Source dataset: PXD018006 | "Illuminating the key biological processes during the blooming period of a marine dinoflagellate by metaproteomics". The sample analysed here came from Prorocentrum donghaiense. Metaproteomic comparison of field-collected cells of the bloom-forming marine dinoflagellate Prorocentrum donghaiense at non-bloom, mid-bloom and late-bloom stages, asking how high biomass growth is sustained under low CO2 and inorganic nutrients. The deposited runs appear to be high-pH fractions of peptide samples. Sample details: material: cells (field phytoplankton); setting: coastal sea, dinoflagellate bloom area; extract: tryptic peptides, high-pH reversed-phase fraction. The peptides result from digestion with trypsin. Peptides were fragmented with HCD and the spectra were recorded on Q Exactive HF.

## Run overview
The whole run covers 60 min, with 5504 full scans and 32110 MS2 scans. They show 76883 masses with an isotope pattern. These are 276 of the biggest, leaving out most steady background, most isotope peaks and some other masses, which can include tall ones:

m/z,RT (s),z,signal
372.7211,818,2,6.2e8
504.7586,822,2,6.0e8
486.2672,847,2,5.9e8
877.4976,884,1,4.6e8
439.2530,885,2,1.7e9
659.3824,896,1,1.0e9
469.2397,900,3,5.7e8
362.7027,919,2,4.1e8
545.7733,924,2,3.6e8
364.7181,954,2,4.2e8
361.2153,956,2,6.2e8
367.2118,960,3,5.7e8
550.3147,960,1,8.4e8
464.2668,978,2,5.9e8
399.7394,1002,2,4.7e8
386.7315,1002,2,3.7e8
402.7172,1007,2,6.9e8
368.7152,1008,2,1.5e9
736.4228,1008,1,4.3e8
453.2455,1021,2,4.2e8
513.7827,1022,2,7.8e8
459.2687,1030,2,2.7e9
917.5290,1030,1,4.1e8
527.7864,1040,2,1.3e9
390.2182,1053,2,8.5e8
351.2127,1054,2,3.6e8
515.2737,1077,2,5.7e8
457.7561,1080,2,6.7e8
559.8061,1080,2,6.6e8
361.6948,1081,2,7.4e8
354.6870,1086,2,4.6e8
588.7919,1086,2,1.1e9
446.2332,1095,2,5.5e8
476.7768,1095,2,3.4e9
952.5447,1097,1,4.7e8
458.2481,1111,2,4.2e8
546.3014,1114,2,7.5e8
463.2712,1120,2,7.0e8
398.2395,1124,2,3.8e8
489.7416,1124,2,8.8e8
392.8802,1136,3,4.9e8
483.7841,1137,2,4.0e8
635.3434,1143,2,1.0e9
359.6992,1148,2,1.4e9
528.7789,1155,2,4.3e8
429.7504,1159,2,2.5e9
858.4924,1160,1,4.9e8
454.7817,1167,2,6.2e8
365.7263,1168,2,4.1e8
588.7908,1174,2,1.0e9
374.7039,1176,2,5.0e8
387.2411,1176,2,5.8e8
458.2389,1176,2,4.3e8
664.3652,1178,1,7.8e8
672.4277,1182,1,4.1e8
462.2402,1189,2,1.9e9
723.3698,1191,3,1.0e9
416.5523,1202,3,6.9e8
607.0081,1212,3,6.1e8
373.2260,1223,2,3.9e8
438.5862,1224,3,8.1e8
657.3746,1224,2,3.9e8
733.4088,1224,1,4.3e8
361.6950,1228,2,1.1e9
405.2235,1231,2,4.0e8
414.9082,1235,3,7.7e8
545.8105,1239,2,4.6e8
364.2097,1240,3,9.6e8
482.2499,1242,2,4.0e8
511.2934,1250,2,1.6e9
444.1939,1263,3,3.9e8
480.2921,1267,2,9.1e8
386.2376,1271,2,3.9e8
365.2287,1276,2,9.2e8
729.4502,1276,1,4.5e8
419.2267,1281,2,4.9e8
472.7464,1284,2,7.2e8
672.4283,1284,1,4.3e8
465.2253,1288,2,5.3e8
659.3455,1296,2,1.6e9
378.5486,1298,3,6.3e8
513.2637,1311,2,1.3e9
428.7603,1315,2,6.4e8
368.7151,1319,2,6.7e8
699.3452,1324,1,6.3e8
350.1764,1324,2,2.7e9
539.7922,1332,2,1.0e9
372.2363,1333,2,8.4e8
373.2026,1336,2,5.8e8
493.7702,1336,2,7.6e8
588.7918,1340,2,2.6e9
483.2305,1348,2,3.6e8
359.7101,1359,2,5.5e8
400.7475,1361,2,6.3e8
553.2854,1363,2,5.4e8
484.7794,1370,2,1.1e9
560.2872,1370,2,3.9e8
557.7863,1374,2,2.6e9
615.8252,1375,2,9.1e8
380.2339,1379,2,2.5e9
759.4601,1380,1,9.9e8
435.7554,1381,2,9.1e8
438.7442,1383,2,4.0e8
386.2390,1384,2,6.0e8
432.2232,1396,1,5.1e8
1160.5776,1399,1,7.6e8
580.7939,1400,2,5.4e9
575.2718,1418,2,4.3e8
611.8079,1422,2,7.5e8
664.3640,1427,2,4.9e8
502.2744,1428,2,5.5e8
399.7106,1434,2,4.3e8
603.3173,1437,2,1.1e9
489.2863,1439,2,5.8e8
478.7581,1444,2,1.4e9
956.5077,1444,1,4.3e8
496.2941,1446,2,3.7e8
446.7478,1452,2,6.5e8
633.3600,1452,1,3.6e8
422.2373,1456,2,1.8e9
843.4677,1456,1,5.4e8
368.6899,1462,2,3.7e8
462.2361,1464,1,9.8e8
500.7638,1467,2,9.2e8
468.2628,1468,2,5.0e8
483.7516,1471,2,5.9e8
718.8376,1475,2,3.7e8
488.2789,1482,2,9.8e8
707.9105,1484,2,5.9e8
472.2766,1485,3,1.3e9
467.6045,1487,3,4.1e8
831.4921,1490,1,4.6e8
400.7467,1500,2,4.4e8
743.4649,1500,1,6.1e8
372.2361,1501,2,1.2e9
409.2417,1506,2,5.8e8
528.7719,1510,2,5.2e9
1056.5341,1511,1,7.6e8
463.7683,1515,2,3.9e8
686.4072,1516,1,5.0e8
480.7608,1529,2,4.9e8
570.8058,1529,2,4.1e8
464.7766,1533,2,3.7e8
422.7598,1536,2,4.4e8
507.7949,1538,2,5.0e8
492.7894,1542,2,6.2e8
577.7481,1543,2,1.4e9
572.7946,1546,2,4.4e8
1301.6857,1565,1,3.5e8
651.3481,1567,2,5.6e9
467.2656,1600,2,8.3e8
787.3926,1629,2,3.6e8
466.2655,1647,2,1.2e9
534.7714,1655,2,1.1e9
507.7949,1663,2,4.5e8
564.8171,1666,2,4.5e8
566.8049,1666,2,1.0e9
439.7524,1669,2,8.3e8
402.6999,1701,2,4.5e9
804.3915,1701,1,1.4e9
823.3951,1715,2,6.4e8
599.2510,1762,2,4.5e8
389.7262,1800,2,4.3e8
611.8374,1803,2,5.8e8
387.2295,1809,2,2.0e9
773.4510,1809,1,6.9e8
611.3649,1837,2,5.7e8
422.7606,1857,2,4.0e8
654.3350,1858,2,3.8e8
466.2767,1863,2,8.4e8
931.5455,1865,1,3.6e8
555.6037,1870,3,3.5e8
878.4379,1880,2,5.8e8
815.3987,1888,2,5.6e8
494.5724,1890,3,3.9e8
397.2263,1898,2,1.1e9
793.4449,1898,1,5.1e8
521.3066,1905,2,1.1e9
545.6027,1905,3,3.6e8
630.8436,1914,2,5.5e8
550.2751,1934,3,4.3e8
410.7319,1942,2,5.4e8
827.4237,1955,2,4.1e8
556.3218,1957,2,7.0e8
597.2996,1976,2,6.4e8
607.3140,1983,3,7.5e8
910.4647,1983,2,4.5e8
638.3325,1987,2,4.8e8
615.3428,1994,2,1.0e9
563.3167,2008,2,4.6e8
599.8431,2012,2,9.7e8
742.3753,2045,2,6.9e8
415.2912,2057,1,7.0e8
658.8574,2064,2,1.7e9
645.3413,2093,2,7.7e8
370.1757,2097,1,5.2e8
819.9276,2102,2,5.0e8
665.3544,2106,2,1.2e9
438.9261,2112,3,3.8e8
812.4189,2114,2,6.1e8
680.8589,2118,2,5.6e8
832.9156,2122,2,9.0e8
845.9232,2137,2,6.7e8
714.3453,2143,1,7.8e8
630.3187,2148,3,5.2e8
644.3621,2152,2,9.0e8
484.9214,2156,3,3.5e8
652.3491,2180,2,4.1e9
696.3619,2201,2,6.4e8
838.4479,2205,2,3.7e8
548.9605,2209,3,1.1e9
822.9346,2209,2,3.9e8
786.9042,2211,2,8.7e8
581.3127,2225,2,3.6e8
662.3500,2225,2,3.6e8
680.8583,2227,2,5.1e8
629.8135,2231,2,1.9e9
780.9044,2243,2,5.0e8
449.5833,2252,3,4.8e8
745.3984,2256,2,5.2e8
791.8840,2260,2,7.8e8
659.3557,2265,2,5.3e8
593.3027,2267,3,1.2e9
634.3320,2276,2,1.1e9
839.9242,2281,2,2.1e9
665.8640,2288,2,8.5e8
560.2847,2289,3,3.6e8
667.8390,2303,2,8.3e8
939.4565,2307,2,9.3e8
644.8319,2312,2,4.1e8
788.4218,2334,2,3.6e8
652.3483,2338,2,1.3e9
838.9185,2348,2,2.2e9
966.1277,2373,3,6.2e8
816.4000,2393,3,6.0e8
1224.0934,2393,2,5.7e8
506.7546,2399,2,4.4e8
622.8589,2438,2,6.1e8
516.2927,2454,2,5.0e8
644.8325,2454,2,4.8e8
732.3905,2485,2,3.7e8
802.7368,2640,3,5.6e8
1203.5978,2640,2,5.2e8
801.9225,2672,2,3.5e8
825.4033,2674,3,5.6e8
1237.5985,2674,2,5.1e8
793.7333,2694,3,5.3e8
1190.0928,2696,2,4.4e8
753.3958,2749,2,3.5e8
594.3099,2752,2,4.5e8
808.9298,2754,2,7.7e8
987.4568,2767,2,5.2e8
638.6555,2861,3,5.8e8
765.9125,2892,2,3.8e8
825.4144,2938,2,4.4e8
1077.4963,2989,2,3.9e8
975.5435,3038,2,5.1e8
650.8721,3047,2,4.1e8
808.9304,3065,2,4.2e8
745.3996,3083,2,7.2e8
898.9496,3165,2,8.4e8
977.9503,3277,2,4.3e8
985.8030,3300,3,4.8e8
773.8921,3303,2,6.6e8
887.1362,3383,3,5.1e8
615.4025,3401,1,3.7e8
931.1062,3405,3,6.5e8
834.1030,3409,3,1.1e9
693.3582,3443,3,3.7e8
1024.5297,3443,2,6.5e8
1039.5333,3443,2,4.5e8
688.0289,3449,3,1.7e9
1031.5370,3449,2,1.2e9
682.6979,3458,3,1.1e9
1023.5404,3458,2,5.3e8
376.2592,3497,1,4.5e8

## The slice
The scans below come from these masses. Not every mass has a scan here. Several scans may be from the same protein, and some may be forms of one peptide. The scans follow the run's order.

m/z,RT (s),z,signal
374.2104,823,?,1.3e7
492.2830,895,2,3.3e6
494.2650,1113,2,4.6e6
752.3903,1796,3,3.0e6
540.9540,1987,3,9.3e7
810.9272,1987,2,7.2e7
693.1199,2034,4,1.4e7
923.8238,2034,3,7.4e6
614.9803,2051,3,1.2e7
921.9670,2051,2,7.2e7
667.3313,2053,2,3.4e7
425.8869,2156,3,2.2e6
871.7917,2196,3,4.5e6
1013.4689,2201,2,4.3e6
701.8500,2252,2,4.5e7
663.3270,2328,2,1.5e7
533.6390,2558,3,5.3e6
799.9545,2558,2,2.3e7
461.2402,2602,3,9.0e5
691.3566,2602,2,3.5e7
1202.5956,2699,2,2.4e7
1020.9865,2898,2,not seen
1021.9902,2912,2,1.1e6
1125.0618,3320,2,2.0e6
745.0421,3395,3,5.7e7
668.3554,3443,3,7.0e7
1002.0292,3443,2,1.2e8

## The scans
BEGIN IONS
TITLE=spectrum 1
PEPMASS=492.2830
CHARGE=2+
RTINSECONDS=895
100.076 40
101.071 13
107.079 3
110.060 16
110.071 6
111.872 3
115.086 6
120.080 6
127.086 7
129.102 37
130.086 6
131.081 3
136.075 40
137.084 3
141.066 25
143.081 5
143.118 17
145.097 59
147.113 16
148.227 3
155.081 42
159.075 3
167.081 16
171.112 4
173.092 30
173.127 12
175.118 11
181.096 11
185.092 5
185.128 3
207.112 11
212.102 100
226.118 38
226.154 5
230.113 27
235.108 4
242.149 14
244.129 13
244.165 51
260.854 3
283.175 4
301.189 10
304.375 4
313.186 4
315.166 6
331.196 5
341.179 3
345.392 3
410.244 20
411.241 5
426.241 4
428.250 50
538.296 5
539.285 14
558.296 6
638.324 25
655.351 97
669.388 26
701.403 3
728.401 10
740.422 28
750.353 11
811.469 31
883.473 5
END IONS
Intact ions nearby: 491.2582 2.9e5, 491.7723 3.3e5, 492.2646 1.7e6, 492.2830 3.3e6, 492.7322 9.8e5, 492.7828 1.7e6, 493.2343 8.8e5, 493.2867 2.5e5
Candidate sequences:
* ATAALQPSPK	0.90
Protein: PpiC domain-containing protein (PCOR1329_LOCUS11904, A0ABN9QHC6, Prorocentrum cordatum)
Peak identities: 147.113 -> y1, 244.165 -> y2, 331.196 -> y3, 669.388 -> y6, 740.422 -> y7, 811.469 -> y8, 173.092 -> b2, 244.129 -> b3, 315.166 -> b4, 428.250 -> b5, 129.102 -> y1-H2O, 130.086 -> y1-NH3, 226.154 -> y2-H2O, 313.186 -> y3-H2O, 155.081 -> b2-H2O, 226.118 -> b3-H2O, 410.244 -> b5-H2O, 538.296 -> b6-H2O, 539.285 -> b6-NH3, 145.097 -> a2, 115.086 -> internal-AA-CO, 143.081 -> internal-AA, 167.081 -> internal-PS-H2O, 185.092 -> internal-PS, 185.128 -> internal-AL, 242.149 -> internal-LQ, 101.071 -> immonium Q

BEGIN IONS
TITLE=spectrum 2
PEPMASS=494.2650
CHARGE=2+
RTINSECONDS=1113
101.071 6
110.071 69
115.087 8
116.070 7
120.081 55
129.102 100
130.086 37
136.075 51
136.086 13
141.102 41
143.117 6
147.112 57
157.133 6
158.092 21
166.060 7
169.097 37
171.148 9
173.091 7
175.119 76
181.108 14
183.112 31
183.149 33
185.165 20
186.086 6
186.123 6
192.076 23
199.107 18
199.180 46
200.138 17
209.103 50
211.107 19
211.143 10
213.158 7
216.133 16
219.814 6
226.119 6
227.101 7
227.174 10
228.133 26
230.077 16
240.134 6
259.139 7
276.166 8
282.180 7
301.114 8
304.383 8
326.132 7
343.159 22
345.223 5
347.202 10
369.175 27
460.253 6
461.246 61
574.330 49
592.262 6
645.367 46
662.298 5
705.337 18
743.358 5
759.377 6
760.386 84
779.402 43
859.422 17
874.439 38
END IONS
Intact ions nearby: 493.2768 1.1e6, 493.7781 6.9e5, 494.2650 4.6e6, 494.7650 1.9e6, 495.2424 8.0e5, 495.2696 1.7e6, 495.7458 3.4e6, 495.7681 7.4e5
Candidate sequences:
* LNDALNATR	0.99
Protein: 60 kDa chaperonin (PCOR1329_LOCUS44708, A0ABN9U663, Prorocentrum cordatum)
Peak identities: 175.119 -> y1, 276.166 -> y2, 347.202 -> y3, 461.246 -> y4, 574.330 -> y5, 645.367 -> y6, 760.386 -> y7, 874.439 -> y8, 228.133 -> b2, 343.159 -> b3, 158.092 -> y1-NH3, 259.139 -> y2-NH3, 743.358 -> y7-NH3, 211.107 -> b2-NH3, 326.132 -> b3-NH3, 200.138 -> a2, 301.114 -> internal-NDA

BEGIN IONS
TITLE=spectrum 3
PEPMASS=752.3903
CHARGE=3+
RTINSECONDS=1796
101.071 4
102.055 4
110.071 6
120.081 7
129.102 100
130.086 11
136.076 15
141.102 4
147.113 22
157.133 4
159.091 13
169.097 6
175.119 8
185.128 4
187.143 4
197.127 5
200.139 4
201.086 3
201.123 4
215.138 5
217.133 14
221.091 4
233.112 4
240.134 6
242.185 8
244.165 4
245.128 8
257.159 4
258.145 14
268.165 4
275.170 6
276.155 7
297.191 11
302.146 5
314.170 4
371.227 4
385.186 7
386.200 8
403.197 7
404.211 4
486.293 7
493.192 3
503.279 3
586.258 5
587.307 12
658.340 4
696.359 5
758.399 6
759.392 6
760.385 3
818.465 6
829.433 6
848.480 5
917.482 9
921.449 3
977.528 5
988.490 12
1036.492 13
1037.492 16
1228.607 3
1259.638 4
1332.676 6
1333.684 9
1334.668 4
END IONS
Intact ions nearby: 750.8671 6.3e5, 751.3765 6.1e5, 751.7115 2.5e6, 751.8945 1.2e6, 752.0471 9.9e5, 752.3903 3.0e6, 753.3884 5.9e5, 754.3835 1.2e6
Candidate sequences:
* LKEEYAWPAKPQDSYGLEK isolated at M+3	0.85
Protein: NAD-dependent epimerase/dehydratase domain-containing protein (PCOR1329_LOCUS72730, A0ABN9X263, Prorocentrum cordatum)
Peak identities: 147.113 -> y1, 276.155 -> y2, 696.359 -> y6, 1036.492 -> y9, 1332.676 -> y12, 242.185 -> b2, 371.227 -> b3, 129.102 -> y1-H2O, 130.086 -> y1-NH3, 258.145 -> y2-H2O, 297.191 -> internal-PAK, 493.192 -> internal-EEYA, 101.071 -> immonium Q, 102.055 -> immonium E, 136.076 -> immonium Y, 159.091 -> immonium W, 1037.492 -> y9 iso1, 1333.684 -> y12 iso1

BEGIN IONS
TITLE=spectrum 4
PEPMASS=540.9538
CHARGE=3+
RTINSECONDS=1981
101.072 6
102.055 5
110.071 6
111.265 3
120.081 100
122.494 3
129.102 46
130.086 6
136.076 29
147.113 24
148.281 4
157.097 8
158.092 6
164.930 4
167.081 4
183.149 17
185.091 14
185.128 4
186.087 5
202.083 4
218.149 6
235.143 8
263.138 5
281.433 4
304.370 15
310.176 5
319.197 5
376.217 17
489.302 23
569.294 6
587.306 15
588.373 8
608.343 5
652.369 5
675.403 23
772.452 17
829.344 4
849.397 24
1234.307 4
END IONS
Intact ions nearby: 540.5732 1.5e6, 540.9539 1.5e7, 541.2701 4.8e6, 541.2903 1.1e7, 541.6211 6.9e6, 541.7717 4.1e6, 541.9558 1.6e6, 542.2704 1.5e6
Candidate sequences:
* KLDETFDPSVLGTAK	0.99
Protein: 60 kDa chaperonin (PCOR1329_LOCUS44708, A0ABN9U663, Prorocentrum cordatum)
Peak identities: 147.113 -> y1, 218.149 -> y2, 319.197 -> y3, 376.217 -> y4, 489.302 -> y5, 588.373 -> y6, 675.403 -> y7, 772.452 -> y8, 587.306 -> b5, 849.397 -> b7, 129.102 -> y1-H2O, 130.086 -> y1-NH3, 569.294 -> b5-H2O, 157.097 -> internal-PS-CO, 167.081 -> internal-PS-H2O, 185.091 -> internal-PS, 102.055 -> immonium E, 120.081 -> immonium F

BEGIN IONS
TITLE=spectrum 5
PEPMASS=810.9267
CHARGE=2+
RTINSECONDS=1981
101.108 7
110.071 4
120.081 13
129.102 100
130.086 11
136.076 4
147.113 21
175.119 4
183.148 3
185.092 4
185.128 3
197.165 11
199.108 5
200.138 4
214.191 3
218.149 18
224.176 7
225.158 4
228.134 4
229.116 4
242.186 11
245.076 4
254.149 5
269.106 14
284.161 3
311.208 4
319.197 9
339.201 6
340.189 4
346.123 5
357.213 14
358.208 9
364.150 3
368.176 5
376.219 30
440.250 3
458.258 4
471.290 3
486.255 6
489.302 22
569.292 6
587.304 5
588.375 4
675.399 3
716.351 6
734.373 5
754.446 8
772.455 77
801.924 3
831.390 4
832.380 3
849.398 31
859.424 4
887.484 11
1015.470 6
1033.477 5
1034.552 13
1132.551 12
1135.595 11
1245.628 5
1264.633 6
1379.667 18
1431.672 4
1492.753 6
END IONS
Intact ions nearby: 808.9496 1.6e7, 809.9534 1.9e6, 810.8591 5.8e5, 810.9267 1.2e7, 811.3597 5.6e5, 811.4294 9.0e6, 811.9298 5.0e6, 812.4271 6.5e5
Same neutral mass as scan 4, in a different charge state and at about the same time. Recurring here: scan 4's y1, y2, y3, y4, y5, y6, y7 and y8.
Candidate sequences:
* KLDETFDPSVLGTAK	0.99
Protein: 60 kDa chaperonin (PCOR1329_LOCUS44708, A0ABN9U663, Prorocentrum cordatum)
Peak identities: 147.113 -> y1, 218.149 -> y2, 319.197 -> y3, 376.219 -> y4, 489.302 -> y5, 588.375 -> y6, 675.399 -> y7, 772.455 -> y8, 887.484 -> y9, 1034.552 -> y10, 1135.595 -> y11, 1264.633 -> y12, 1379.667 -> y13, 1492.753 -> y14, 242.186 -> b2, 357.213 -> b3, 486.255 -> b4, 587.304 -> b5, 734.373 -> b6, 849.398 -> b7, 1033.477 -> b9, 1132.551 -> b10, 1245.628 -> b11, 129.102 -> y1-H2O, 130.086 -> y1-NH3, 200.138 -> y2-H2O, 358.208 -> y4-H2O, 471.290 -> y5-H2O, 754.446 -> y8-H2O, 224.176 -> b2-H2O, 225.158 -> b2-NH3, 339.201 -> b3-H2O, 340.189 -> b3-NH3, 569.292 -> b5-H2O, 831.390 -> b7-H2O, 1015.470 -> b9-H2O, 101.108 -> a1, 214.191 -> a2, 458.258 -> a4, 801.924 -> precursor-H2O++, 185.092 -> internal-PS, 229.116 -> internal-LD, 245.076 -> internal-DE, 284.161 -> internal-PSV, 346.123 -> internal-DET, 364.150 -> internal-TFD, 120.081 -> immonium F

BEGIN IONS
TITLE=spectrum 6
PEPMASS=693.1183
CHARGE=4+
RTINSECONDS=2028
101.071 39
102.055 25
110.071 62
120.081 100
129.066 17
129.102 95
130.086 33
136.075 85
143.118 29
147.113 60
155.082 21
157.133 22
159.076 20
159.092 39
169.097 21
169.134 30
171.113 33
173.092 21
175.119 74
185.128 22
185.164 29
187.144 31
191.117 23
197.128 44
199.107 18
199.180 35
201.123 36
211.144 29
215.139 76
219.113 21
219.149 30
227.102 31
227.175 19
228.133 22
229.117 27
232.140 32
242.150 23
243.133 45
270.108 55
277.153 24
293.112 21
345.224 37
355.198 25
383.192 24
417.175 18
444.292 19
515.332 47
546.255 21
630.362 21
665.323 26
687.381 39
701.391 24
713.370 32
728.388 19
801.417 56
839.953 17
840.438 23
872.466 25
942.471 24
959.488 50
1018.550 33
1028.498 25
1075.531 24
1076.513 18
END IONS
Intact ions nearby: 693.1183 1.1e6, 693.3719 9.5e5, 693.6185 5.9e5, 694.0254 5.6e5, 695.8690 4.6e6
Candidate sequences:
* RTDISKPEEIQQVATISANGDAVIGR isolated at M+1	0.90
Protein: 60 kDa chaperonin (PCOR1329_LOCUS44708, A0ABN9U663, Prorocentrum cordatum)
Peak identities: 175.119 -> y1, 232.140 -> y2, 345.224 -> y3, 444.292 -> y4, 515.332 -> y5, 630.362 -> y6, 687.381 -> y7, 801.417 -> y8, 872.466 -> y9, 959.488 -> y10, 701.391 -> b6, 713.370 -> b12++, 942.471 -> y10-NH3, 839.953 -> b15-H2O++, 840.438 -> b15-NH3++, 355.198 -> internal-KPE, 101.071 -> immonium Q, 102.055 -> immonium E

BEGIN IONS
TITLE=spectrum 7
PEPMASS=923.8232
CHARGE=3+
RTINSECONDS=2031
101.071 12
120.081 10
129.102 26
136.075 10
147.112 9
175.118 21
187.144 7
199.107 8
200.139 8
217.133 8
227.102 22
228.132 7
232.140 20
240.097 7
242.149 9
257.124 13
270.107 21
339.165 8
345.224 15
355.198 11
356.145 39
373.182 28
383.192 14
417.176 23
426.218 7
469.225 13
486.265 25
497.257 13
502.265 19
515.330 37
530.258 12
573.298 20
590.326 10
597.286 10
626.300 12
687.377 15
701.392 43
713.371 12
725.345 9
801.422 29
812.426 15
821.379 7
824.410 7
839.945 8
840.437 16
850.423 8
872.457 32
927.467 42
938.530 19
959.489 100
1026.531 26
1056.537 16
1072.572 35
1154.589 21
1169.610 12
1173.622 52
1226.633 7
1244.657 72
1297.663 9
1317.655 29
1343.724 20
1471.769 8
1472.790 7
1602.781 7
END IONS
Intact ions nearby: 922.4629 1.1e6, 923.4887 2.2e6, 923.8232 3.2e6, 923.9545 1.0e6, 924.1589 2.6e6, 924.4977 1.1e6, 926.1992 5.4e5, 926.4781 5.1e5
Candidate sequences:
* RTDISKPEEIQQVATISANGDAVIGR isolated at M+1	0.99
Protein: 60 kDa chaperonin (PCOR1329_LOCUS44708, A0ABN9U663, Prorocentrum cordatum)
Peak identities: 175.118 -> y1, 232.140 -> y2, 345.224 -> y3, 515.330 -> y5, 687.377 -> y7, 801.422 -> y8, 872.457 -> y9, 959.489 -> y10, 1072.572 -> y11, 1173.622 -> y12, 1244.657 -> y13, 1343.724 -> y14, 373.182 -> b3, 486.265 -> b4, 573.298 -> b5, 701.392 -> b6, 1056.537 -> b9, 1169.610 -> b10, 1297.663 -> b11, 713.371 -> b12++, 839.945 -> b15-H2O++, 840.437 -> b15-NH3++, 199.107 -> internal-PE-CO, 200.139 -> internal-QV-CO, 227.102 -> internal-PE, 228.132 -> internal-QV, 242.149 -> internal-IQ, 257.124 -> internal-QQ, 355.198 -> internal-KPE, 356.145 -> internal-PEE, 469.225 -> internal-PEEI, 597.286 -> internal-PEEIQ, 725.345 -> internal-PEEIQQ, 101.071 -> immonium Q

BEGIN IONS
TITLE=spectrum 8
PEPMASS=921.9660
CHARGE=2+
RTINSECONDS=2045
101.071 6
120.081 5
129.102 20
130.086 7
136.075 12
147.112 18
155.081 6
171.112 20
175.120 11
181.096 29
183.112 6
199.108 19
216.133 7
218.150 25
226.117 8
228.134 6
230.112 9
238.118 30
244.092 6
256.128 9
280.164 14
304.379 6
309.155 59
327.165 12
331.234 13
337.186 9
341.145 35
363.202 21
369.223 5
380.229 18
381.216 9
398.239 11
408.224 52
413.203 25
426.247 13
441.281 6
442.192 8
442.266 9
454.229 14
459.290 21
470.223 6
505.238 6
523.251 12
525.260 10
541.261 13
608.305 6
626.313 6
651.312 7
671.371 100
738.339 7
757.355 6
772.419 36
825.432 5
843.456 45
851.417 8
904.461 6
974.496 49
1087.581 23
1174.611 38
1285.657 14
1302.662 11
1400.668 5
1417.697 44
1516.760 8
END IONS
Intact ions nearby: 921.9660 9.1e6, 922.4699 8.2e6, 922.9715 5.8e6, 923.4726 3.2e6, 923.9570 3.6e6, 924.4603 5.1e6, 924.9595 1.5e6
Candidate sequences:
* AGPTVDQSLMATPDQIAK	0.99
Protein: K Homology domain-containing protein (PCOR1329_LOCUS75178, A0ABN9XB99, Prorocentrum cordatum)
Peak identities: 147.112 -> y1, 218.150 -> y2, 331.234 -> y3, 459.290 -> y4, 671.371 -> y6, 772.419 -> y7, 843.456 -> y8, 974.496 -> y9, 1087.581 -> y10, 1174.611 -> y11, 1302.662 -> y12, 1417.697 -> y13, 1516.760 -> y14, 226.117 -> b3, 327.165 -> b4, 541.261 -> b6, 129.102 -> y1-H2O, 130.086 -> y1-NH3, 441.281 -> y4-H2O, 442.266 -> y4-NH3, 1400.668 -> y13-NH3, 309.155 -> b4-H2O, 408.224 -> b5-H2O, 523.251 -> b6-H2O, 651.312 -> b7-H2O, 738.339 -> b8-H2O, 851.417 -> b9-H2O, 101.071 -> a2, 155.081 -> internal-GP, 171.112 -> internal-PT-CO, 181.096 -> internal-PT-H2O, 199.108 -> internal-PT, 238.118 -> internal-GPT-H2O, 244.092 -> internal-DQ, 256.128 -> internal-GPT, 341.145 -> internal-PDQ, 413.203 -> internal-PTVD, 442.192 -> internal-TPDQ, 454.229 -> internal-PDQI

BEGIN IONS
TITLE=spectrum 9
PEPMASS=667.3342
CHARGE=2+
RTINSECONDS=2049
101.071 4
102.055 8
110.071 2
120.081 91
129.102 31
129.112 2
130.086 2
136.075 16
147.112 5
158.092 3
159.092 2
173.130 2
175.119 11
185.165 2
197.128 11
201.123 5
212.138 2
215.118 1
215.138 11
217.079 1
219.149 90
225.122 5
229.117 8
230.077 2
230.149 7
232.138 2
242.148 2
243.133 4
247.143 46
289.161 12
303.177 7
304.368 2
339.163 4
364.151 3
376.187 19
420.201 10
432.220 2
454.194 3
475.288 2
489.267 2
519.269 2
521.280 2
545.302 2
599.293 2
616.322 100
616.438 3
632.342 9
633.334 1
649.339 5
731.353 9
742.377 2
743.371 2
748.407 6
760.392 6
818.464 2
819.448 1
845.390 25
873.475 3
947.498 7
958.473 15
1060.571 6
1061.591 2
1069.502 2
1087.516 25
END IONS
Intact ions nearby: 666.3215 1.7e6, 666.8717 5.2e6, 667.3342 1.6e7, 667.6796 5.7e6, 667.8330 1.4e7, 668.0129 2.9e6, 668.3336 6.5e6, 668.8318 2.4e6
Candidate sequences:
* FVELNDPVMGGR	0.99
Protein: NADH:ubiquinone oxidoreductase intermediate-associated protein 30 domain-containing protein (PCOR1329_LOCUS75042, A0ABN9XAS0, Prorocentrum cordatum)
Peak identities: 175.119 -> y1, 232.138 -> y2, 289.161 -> y3, 420.201 -> y4, 519.269 -> y5, 616.322 -> y6, 731.353 -> y7, 845.390 -> y8, 958.473 -> y9, 1087.516 -> y10, 247.143 -> b2, 376.187 -> b3, 489.267 -> b4, 158.092 -> y1-NH3, 599.293 -> y6-NH3, 1069.502 -> y10-H2O, 219.149 -> a2, 197.128 -> internal-PV, 201.123 -> internal-VE-CO, 215.138 -> internal-EL-CO, 225.122 -> internal-EL-H2O, 229.117 -> internal-VE, 230.077 -> internal-ND, 243.133 -> internal-EL, 102.055 -> immonium E, 120.081 -> immonium F, 129.112 -> immonium R

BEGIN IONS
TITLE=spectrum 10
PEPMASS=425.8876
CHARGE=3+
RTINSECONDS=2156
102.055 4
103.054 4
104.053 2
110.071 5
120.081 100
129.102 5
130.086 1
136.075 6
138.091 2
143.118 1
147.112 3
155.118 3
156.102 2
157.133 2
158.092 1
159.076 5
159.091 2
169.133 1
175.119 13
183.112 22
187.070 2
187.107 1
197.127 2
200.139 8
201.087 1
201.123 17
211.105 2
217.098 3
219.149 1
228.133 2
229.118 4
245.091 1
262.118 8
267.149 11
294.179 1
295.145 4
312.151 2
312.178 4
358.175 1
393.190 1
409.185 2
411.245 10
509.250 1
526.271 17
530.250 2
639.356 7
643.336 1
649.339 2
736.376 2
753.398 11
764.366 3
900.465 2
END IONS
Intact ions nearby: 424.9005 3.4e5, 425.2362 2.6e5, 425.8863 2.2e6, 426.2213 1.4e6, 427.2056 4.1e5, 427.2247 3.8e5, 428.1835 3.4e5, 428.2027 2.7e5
Candidate sequences:
* EVFFNIDVHR	0.99
Protein: Palmitoyltransferase (PCOR1329_LOCUS16520, A0ABN9R0E9, Prorocentrum cordatum)
Peak identities: 175.119 -> y1, 312.178 -> y2, 411.245 -> y3, 526.271 -> y4, 639.356 -> y5, 753.398 -> y6, 900.465 -> y7, 229.118 -> b2, 158.092 -> y1-NH3, 509.250 -> y4-NH3, 736.376 -> y6-NH3, 211.105 -> b2-H2O, 358.175 -> b3-H2O, 102.055 -> a1, 201.123 -> a2, 200.139 -> internal-NI-CO, 228.133 -> internal-NI, 262.118 -> internal-FN, 267.149 -> internal-FF-CO, 295.145 -> internal-FF, 409.185 -> internal-FFN, 110.071 -> immonium H, 120.081 -> immonium F

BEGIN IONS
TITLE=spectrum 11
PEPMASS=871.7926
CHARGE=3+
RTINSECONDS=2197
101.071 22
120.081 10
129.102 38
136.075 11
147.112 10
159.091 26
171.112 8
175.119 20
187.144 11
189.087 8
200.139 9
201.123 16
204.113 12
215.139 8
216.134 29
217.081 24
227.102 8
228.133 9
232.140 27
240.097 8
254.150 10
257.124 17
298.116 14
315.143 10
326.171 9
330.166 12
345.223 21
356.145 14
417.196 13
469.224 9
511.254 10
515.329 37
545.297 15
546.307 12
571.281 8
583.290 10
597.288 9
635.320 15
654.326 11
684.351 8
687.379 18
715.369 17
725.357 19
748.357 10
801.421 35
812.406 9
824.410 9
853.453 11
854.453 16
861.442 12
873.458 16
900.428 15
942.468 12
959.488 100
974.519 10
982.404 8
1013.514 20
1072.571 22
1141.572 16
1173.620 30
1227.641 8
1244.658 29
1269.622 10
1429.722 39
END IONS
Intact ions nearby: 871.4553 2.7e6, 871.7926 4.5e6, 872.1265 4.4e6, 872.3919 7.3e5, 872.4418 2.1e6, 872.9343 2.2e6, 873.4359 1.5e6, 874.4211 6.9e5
Candidate sequences:
* TDISKPEEIQQVATISANGDAVIGR isolated at M+1	0.99
Protein: 60 kDa chaperonin (PCOR1329_LOCUS44708, A0ABN9U663, Prorocentrum cordatum)
Peak identities: 175.119 -> y1, 232.140 -> y2, 345.223 -> y3, 515.329 -> y5, 687.379 -> y7, 801.421 -> y8, 959.488 -> y10, 1072.571 -> y11, 1173.620 -> y12, 1244.658 -> y13, 217.081 -> b2, 330.166 -> b3, 417.196 -> b4, 545.297 -> b5, 900.428 -> b8, 1013.514 -> b9, 1141.572 -> b10, 1269.622 -> b11, 635.320 -> b11++, 854.453 -> y9-H2O, 942.468 -> y10-NH3, 1227.641 -> y13-NH3, 189.087 -> a2, 171.112 -> internal-VA, 187.144 -> internal-TI-CO, 200.139 -> internal-QV-CO, 201.123 -> internal-IS, 215.139 -> internal-TI, 216.134 -> internal-SK, 227.102 -> internal-PE, 228.133 -> internal-QV, 257.124 -> internal-QQ, 356.145 -> internal-PEE, 597.288 -> internal-PEEIQ, 101.071 -> immonium Q

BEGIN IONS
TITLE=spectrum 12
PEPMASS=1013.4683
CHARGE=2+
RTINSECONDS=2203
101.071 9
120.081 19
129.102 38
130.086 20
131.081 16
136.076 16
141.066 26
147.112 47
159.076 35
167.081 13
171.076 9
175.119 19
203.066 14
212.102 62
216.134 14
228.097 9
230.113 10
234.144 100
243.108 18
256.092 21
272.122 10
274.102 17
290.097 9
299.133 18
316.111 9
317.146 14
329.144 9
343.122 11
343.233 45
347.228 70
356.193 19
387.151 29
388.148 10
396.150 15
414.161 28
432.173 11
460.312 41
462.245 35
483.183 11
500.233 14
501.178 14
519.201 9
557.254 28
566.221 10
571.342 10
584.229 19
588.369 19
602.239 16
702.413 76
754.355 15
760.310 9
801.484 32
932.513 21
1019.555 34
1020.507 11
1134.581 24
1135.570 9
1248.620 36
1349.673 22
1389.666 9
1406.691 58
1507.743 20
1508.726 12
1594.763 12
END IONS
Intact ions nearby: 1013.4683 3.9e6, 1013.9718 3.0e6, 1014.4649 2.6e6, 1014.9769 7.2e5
Candidate sequences: no peptide assigned

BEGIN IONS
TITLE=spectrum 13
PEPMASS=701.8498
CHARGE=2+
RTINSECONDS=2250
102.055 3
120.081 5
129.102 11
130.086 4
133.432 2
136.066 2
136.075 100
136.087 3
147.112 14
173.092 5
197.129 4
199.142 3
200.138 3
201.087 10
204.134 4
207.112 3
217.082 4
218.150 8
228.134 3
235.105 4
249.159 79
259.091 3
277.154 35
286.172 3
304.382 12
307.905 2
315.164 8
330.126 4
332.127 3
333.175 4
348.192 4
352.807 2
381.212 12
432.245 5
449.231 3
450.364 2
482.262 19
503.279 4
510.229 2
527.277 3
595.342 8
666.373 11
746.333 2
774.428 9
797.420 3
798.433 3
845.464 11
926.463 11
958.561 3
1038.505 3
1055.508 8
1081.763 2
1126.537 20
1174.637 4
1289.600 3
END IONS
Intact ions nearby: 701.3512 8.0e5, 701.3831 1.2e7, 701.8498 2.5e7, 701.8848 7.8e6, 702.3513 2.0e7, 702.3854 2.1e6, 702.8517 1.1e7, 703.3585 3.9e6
Candidate sequences: no reliable match

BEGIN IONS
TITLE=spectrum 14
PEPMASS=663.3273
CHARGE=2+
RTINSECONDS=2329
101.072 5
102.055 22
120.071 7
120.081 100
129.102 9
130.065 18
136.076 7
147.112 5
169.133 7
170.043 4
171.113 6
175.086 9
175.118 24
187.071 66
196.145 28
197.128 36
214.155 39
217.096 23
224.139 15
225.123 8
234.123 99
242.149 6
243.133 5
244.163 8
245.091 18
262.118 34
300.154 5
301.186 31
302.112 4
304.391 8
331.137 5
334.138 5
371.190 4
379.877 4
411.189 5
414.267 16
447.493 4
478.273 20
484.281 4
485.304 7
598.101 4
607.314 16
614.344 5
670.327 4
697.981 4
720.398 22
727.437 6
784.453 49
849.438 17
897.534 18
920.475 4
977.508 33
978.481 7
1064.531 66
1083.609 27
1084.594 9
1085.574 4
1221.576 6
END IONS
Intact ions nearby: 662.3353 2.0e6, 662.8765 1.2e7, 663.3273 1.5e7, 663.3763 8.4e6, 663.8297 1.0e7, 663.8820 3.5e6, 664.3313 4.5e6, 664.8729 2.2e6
Candidate sequences:
* NFSGAELEGFVR	0.99
Protein: Vesicle-fusing ATPase (PCOR1329_LOCUS10397, A0ABN9QDN9, Prorocentrum cordatum)
Peak identities: 175.118 -> y1, 478.273 -> y4, 607.314 -> y5, 720.398 -> y6, 849.438 -> y7, 920.475 -> y8, 977.508 -> y9, 1064.531 -> y10, 262.118 -> b2, 245.091 -> b2-NH3, 331.137 -> b3-H2O, 234.123 -> a2, 187.071 -> internal-EG, 225.123 -> internal-EL-H2O, 243.133 -> internal-EL, 300.154 -> internal-LEG, 334.138 -> internal-EGF, 371.190 -> internal-GAEL, 102.055 -> immonium E, 120.081 -> immonium F

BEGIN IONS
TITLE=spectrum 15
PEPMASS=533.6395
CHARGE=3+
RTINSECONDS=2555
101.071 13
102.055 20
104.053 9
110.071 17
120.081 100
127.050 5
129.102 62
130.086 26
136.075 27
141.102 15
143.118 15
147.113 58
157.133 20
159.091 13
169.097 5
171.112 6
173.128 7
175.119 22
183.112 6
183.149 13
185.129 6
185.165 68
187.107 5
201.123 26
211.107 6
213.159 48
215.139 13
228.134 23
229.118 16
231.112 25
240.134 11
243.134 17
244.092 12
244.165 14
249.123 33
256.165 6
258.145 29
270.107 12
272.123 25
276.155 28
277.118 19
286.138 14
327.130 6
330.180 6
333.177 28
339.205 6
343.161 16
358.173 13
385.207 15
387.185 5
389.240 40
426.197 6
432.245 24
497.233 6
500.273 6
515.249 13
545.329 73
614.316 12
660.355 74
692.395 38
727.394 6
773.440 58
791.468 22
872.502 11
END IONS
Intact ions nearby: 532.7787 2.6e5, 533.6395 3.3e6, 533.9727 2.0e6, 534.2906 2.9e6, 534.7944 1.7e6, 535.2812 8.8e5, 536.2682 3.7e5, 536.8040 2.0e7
Candidate sequences:
* IVVQDTAVLDGVLEK	0.99
Protein: NAD-dependent epimerase/dehydratase domain-containing protein (PCOR1329_LOCUS72730, A0ABN9X263, Prorocentrum cordatum)
Peak identities: 147.113 -> y1, 276.155 -> y2, 389.240 -> y3, 545.329 -> y5, 660.355 -> y6, 773.440 -> y7, 872.502 -> y8, 213.159 -> b2, 727.394 -> b7, 129.102 -> y1-H2O, 130.086 -> y1-NH3, 258.145 -> y2-H2O, 185.165 -> a2, 272.123 -> internal-DGV, 286.138 -> internal-LDG, 343.161 -> internal-VQD, 385.207 -> internal-VLDG, 387.185 -> internal-DTAV, 101.071 -> immonium Q, 102.055 -> immonium E

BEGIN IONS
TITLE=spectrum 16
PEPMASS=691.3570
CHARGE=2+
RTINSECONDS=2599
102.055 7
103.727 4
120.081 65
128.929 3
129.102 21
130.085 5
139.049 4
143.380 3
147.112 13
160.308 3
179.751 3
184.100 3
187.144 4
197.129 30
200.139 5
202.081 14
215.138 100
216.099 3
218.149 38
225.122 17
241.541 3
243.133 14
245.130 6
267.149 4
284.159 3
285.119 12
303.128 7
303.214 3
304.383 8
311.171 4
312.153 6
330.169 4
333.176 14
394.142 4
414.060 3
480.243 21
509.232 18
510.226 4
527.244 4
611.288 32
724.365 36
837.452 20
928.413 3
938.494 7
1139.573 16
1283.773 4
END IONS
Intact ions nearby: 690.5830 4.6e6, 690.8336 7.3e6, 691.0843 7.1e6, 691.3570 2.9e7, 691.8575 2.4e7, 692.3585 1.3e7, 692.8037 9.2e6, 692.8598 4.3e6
Candidate sequences:
* ELSNTILMFDAK	0.99
Protein: Aconitase B HEAT-like domain-containing protein (PCOR1329_LOCUS4829, A0ABN9PTS4, Prorocentrum cordatum)
Peak identities: 147.112 -> y1, 218.149 -> y2, 333.176 -> y3, 480.243 -> y4, 611.288 -> y5, 724.365 -> y6, 837.452 -> y7, 938.494 -> y8, 1139.573 -> y10, 243.133 -> b2, 330.169 -> b3, 129.102 -> y1-H2O, 130.085 -> y1-NH3, 200.139 -> y2-H2O, 225.122 -> b2-H2O, 312.153 -> b3-H2O, 527.244 -> b5-H2O, 102.055 -> a1, 215.138 -> a2, 202.081 -> internal-SN, 216.099 -> internal-NT, 245.130 -> internal-LM, 285.119 -> internal-SNT-H2O, 303.128 -> internal-SNT, 394.142 -> internal-MFD, 120.081 -> immonium F

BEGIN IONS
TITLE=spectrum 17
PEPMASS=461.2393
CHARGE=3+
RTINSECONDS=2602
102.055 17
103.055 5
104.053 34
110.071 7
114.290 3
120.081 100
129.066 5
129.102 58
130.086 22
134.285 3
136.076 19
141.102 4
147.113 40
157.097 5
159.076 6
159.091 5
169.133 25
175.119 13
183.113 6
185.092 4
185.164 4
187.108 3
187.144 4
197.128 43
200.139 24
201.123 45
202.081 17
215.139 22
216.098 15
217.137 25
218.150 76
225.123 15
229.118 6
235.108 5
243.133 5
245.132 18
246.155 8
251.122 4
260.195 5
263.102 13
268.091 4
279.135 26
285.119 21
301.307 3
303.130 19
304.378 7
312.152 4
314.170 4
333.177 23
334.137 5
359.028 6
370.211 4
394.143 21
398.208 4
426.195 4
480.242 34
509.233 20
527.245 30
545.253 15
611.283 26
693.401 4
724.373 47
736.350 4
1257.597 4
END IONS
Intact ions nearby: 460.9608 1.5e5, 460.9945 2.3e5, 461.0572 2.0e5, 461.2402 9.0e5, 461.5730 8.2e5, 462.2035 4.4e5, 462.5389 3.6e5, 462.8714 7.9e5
Same neutral mass as scan 16, at another charge and at about the same time. Shared peaks include scan 16's b2, y1, y2, y3, y4, y5 and y6.
Candidate sequences:
* ELSNTILMFDAK	0.99
Protein: Aconitase B HEAT-like domain-containing protein (PCOR1329_LOCUS4829, A0ABN9PTS4, Prorocentrum cordatum)
Peak identities: 147.113 -> y1, 218.150 -> y2, 333.177 -> y3, 480.242 -> y4, 611.283 -> y5, 724.373 -> y6, 243.133 -> b2, 545.253 -> b5, 129.102 -> y1-H2O, 130.086 -> y1-NH3, 200.139 -> y2-H2O, 201.123 -> y2-NH3, 225.123 -> b2-H2O, 312.152 -> b3-H2O, 426.195 -> b4-H2O, 527.245 -> b5-H2O, 102.055 -> a1, 215.139 -> a2, 202.081 -> internal-SN, 216.098 -> internal-NT, 217.137 -> internal-LM-CO, 235.108 -> internal-FD-CO, 245.132 -> internal-LM, 263.102 -> internal-FD, 285.119 -> internal-SNT-H2O, 303.130 -> internal-SNT, 334.137 -> internal-FDA, 394.143 -> internal-MFD, 104.053 -> immonium M, 120.081 -> immonium F

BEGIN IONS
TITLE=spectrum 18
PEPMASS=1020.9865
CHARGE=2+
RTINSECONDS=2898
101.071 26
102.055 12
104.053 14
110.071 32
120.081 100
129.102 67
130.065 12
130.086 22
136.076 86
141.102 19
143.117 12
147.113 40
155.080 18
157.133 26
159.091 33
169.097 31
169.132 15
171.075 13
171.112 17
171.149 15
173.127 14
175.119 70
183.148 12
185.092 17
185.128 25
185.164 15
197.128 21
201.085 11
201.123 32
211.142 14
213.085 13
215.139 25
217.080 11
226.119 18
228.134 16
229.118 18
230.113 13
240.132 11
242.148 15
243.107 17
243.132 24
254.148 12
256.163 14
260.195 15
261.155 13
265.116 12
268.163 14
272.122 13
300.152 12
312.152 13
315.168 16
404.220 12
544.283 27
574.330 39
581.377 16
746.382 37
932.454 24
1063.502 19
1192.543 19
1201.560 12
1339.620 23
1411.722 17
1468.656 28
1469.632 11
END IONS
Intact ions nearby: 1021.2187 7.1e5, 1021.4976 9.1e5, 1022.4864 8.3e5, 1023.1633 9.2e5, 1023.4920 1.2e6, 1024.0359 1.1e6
Candidate sequences:
* AITSTVEFEMWGDGIQTR	0.99
Protein: NAD-dependent epimerase/dehydratase domain-containing protein (PCOR1329_LOCUS72730, A0ABN9X263, Prorocentrum cordatum)
Peak identities: 175.119 -> y1, 404.220 -> y3, 574.330 -> y5, 746.382 -> y7, 932.454 -> y8, 1063.502 -> y9, 1192.543 -> y10, 1339.620 -> y11, 1468.656 -> y12, 185.128 -> b2, 268.163 -> b3-H2O, 157.133 -> a2, 101.071 -> immonium Q, 102.055 -> immonium E, 104.053 -> immonium M, 120.081 -> immonium F, 159.091 -> immonium W

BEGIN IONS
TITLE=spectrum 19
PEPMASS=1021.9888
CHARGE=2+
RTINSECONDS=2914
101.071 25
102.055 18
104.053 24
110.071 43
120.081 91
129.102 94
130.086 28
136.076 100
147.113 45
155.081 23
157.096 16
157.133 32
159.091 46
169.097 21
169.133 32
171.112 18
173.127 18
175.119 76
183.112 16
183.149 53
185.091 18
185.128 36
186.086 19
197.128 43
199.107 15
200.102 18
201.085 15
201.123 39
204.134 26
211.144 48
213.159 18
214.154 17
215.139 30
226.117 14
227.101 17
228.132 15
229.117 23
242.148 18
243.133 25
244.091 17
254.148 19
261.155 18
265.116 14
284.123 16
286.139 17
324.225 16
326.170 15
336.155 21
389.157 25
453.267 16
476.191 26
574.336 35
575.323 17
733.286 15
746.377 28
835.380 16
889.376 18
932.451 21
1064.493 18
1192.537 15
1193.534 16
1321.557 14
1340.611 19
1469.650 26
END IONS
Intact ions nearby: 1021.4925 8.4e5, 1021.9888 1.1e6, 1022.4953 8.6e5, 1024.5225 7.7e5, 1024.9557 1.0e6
Candidate sequences:
* AITSTVEFEMWGDGIQTR isolated at M+2	0.65
Protein: NAD-dependent epimerase/dehydratase domain-containing protein (PCOR1329_LOCUS72730, A0ABN9X263, Prorocentrum cordatum), if the peptide is right
Peak identities: 175.119 -> y1, 746.377 -> y7, 932.451 -> y8, 1192.537 -> y10, 185.128 -> b2, 157.133 -> a2, 286.139 -> internal-DGI, 101.071 -> immonium Q, 102.055 -> immonium E, 104.053 -> immonium M, 120.081 -> immonium F, 159.091 -> immonium W, 1193.534 -> y10 iso1

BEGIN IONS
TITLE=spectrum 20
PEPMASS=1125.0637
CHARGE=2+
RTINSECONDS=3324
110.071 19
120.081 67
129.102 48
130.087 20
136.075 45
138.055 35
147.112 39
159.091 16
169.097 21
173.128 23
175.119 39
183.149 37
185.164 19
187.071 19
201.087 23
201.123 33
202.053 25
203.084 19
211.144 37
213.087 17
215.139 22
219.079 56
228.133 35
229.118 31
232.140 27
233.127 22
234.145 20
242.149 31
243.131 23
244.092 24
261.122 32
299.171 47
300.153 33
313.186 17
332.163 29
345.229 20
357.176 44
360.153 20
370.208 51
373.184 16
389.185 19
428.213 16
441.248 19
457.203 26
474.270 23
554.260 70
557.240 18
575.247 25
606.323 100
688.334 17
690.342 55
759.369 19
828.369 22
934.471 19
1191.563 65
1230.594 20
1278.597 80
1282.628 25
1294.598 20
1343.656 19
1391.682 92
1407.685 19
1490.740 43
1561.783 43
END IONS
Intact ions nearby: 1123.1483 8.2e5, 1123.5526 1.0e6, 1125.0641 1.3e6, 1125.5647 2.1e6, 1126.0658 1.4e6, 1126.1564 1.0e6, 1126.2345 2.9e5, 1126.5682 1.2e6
Candidate sequences:
* AM[Oxidation]LQDLAVLSGAEMISEELGR	0.99
Protein: 60 kDa chaperonin (PCOR1329_LOCUS44708, A0ABN9U663, Prorocentrum cordatum)
Peak identities: 175.119 -> y1, 232.140 -> y2, 345.229 -> y3, 474.270 -> y4, 690.342 -> y6, 934.471 -> y8, 1191.563 -> y11, 1278.597 -> y12, 1391.682 -> y13, 1490.740 -> y14, 1561.783 -> y15, 219.079 -> b2, 332.163 -> b3, 575.247 -> b5, 688.334 -> b6, 759.369 -> b7, 557.240 -> b5-H2O, 300.153 -> internal-DLA, 357.176 -> internal-LQD, 389.185 -> internal-M[Oxidation]LQ, 428.213 -> internal-QDLA

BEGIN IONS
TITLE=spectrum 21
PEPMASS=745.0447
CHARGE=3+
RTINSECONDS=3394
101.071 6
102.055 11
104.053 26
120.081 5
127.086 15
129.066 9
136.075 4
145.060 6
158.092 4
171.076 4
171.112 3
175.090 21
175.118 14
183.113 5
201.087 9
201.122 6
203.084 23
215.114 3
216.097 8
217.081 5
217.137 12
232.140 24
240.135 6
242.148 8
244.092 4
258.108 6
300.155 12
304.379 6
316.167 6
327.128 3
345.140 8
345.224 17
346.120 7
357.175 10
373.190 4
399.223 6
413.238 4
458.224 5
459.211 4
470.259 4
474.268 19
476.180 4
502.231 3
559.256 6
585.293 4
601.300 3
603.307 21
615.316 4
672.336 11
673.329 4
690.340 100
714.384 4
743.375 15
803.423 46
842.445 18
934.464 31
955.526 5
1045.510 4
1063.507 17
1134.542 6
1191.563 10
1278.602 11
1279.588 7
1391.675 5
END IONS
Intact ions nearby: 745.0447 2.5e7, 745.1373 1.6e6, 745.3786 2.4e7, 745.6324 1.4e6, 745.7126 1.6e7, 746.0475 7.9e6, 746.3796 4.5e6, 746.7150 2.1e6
Relative to scan 20, the neutral mass is about 16.00 Da lighter. Shared peaks include that scan's y2, y3, y4, y6, y8, y11, y12 and y13. Moved by the same mass: that scan's b2 to 203.084, b3 to 316.167, b5 to 559.256, b6 to 672.336, b7 to 743.375.
Candidate sequences:
* AMLQDLAVLSGAEMISEELGR	0.99
Protein: 60 kDa chaperonin (PCOR1329_LOCUS44708, A0ABN9U663, Prorocentrum cordatum)
Peak identities: 175.118 -> y1, 232.140 -> y2, 345.224 -> y3, 474.268 -> y4, 603.307 -> y5, 690.340 -> y6, 803.423 -> y7, 934.464 -> y8, 1063.507 -> y9, 1134.542 -> y10, 1191.563 -> y11, 1278.602 -> y12, 1391.675 -> y13, 203.084 -> b2, 316.167 -> b3, 559.256 -> b5, 672.336 -> b6, 743.375 -> b7, 842.445 -> b8, 955.526 -> b9, 158.092 -> y1-NH3, 215.114 -> y2-NH3, 585.293 -> y5-H2O, 175.090 -> a2, 129.066 -> internal-GA, 145.060 -> internal-SG, 171.112 -> internal-AV, 183.113 -> internal-LS-H2O, 201.087 -> internal-AE, 201.122 -> internal-LS, 216.097 -> internal-SGA, 217.081 -> internal-SE, 242.148 -> internal-LQ, 244.092 -> internal-QD, 258.108 -> internal-GAE, 300.155 -> internal-DLA, 345.140 -> internal-SGAE, 357.175 -> internal-LQD, 373.190 -> internal-MLQ, 399.223 -> internal-DLAV, 459.211 -> internal-ISEE, 470.259 -> internal-LQDL, 101.071 -> immonium Q, 102.055 -> immonium E, 104.053 -> immonium M

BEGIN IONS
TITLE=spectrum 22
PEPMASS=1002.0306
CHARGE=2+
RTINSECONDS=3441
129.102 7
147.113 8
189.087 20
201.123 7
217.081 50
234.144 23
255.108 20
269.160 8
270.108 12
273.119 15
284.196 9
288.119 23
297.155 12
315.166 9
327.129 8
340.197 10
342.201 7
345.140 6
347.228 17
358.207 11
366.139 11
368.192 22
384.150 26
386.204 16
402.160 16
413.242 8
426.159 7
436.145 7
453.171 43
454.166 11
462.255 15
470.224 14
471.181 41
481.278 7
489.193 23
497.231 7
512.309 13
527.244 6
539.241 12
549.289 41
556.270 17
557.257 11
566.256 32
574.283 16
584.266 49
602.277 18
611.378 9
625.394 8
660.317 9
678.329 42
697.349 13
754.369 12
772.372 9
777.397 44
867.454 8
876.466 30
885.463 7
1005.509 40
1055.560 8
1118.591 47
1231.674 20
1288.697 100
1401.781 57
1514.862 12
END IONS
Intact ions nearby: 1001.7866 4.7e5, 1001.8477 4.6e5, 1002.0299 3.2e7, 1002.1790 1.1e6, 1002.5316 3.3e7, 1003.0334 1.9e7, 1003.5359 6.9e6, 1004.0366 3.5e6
Candidate sequences: no confident match

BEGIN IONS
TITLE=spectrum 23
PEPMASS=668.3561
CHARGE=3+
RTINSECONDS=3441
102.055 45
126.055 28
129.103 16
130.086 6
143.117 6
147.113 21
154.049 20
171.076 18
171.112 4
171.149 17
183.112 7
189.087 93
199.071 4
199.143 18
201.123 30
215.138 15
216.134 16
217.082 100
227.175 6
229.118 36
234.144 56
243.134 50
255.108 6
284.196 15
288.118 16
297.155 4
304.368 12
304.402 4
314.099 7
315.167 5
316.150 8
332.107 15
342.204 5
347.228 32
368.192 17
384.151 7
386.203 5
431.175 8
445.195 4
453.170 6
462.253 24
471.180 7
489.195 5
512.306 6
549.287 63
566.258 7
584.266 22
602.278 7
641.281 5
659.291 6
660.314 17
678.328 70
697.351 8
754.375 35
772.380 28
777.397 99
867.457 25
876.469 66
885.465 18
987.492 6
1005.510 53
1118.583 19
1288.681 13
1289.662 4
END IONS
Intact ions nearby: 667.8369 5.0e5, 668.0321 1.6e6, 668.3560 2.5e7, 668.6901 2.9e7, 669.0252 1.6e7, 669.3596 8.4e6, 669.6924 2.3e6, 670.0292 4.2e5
Candidate sequences: unassigned

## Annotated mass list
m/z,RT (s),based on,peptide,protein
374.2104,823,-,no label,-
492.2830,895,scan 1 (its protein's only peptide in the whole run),ATAALQPSPK,PpiC domain-containing protein (A0ABN9QHC6) (rests on one peptide)
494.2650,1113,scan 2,LNDALNATR,60 kDa chaperonin (A0ABN9U663)
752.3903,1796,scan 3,LKEEYAWPAKPQDSYGLEK isolated at M+3,NAD-dependent epimerase/dehydratase domain-containing protein (A0ABN9X263)
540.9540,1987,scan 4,KLDETFDPSVLGTAK,60 kDa chaperonin (A0ABN9U663)
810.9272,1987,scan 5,KLDETFDPSVLGTAK,60 kDa chaperonin (A0ABN9U663)
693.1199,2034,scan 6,RTDISKPEEIQQVATISANGDAVIGR isolated at M+1,60 kDa chaperonin (A0ABN9U663)
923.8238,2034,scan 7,RTDISKPEEIQQVATISANGDAVIGR isolated at M+1,60 kDa chaperonin (A0ABN9U663)
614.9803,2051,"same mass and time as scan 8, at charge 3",AGPTVDQSLMATPDQIAK,K Homology domain-containing protein (A0ABN9XB99)
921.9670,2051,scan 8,AGPTVDQSLMATPDQIAK,K Homology domain-containing protein (A0ABN9XB99)
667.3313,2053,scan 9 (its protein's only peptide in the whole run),FVELNDPVMGGR,NADH:ubiquinone oxidoreductase intermediate-associated protein 30 domain-containing protein (A0ABN9XAS0) (rests on one peptide)
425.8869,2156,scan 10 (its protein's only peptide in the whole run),EVFFNIDVHR,Palmitoyltransferase (A0ABN9R0E9) (rests on one peptide)
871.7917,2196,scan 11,TDISKPEEIQQVATISANGDAVIGR isolated at M+1,60 kDa chaperonin (A0ABN9U663)
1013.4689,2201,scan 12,no label,-
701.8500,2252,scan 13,no label,-
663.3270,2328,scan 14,NFSGAELEGFVR,Vesicle-fusing ATPase (A0ABN9QDN9)
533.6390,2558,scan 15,IVVQDTAVLDGVLEK,NAD-dependent epimerase/dehydratase domain-containing protein (A0ABN9X263)
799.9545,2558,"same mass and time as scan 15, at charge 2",IVVQDTAVLDGVLEK,NAD-dependent epimerase/dehydratase domain-containing protein (A0ABN9X263)
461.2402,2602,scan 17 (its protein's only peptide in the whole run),ELSNTILMFDAK,Aconitase B HEAT-like domain-containing protein (A0ABN9PTS4) (rests on one peptide)
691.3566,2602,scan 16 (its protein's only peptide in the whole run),ELSNTILMFDAK,Aconitase B HEAT-like domain-containing protein (A0ABN9PTS4) (rests on one peptide)
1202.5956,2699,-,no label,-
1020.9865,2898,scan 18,AITSTVEFEMWGDGIQTR,NAD-dependent epimerase/dehydratase domain-containing protein (A0ABN9X263)
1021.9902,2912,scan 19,AITSTVEFEMWGDGIQTR isolated at M+2 (uncertain),"NAD-dependent epimerase/dehydratase domain-containing protein (A0ABN9X263), if the peptide is right"
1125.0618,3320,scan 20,AM[Oxidation]LQDLAVLSGAEMISEELGR,60 kDa chaperonin (A0ABN9U663)
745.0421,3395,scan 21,AMLQDLAVLSGAEMISEELGR,60 kDa chaperonin (A0ABN9U663)
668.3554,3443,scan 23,no label,-
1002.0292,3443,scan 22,no label,-

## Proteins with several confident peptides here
- Scans 2, 4, 5, 6, 7, 11, 20 and 21: 5 peptides of 60 kDa chaperonin (PCOR1329_LOCUS44708, A0ABN9U663, Prorocentrum cordatum). These scans cover residues 25-50, 177-212 and 287-295 of its 452 residues.
- Scans 3, 15 and 18: 3 peptides of NAD-dependent epimerase/dehydratase domain-containing protein (PCOR1329_LOCUS72730, A0ABN9X263, Prorocentrum cordatum). These scans cover residues 162-180, 228-245 and 360-374 of its 909 residues. Scan 19 may belong here too.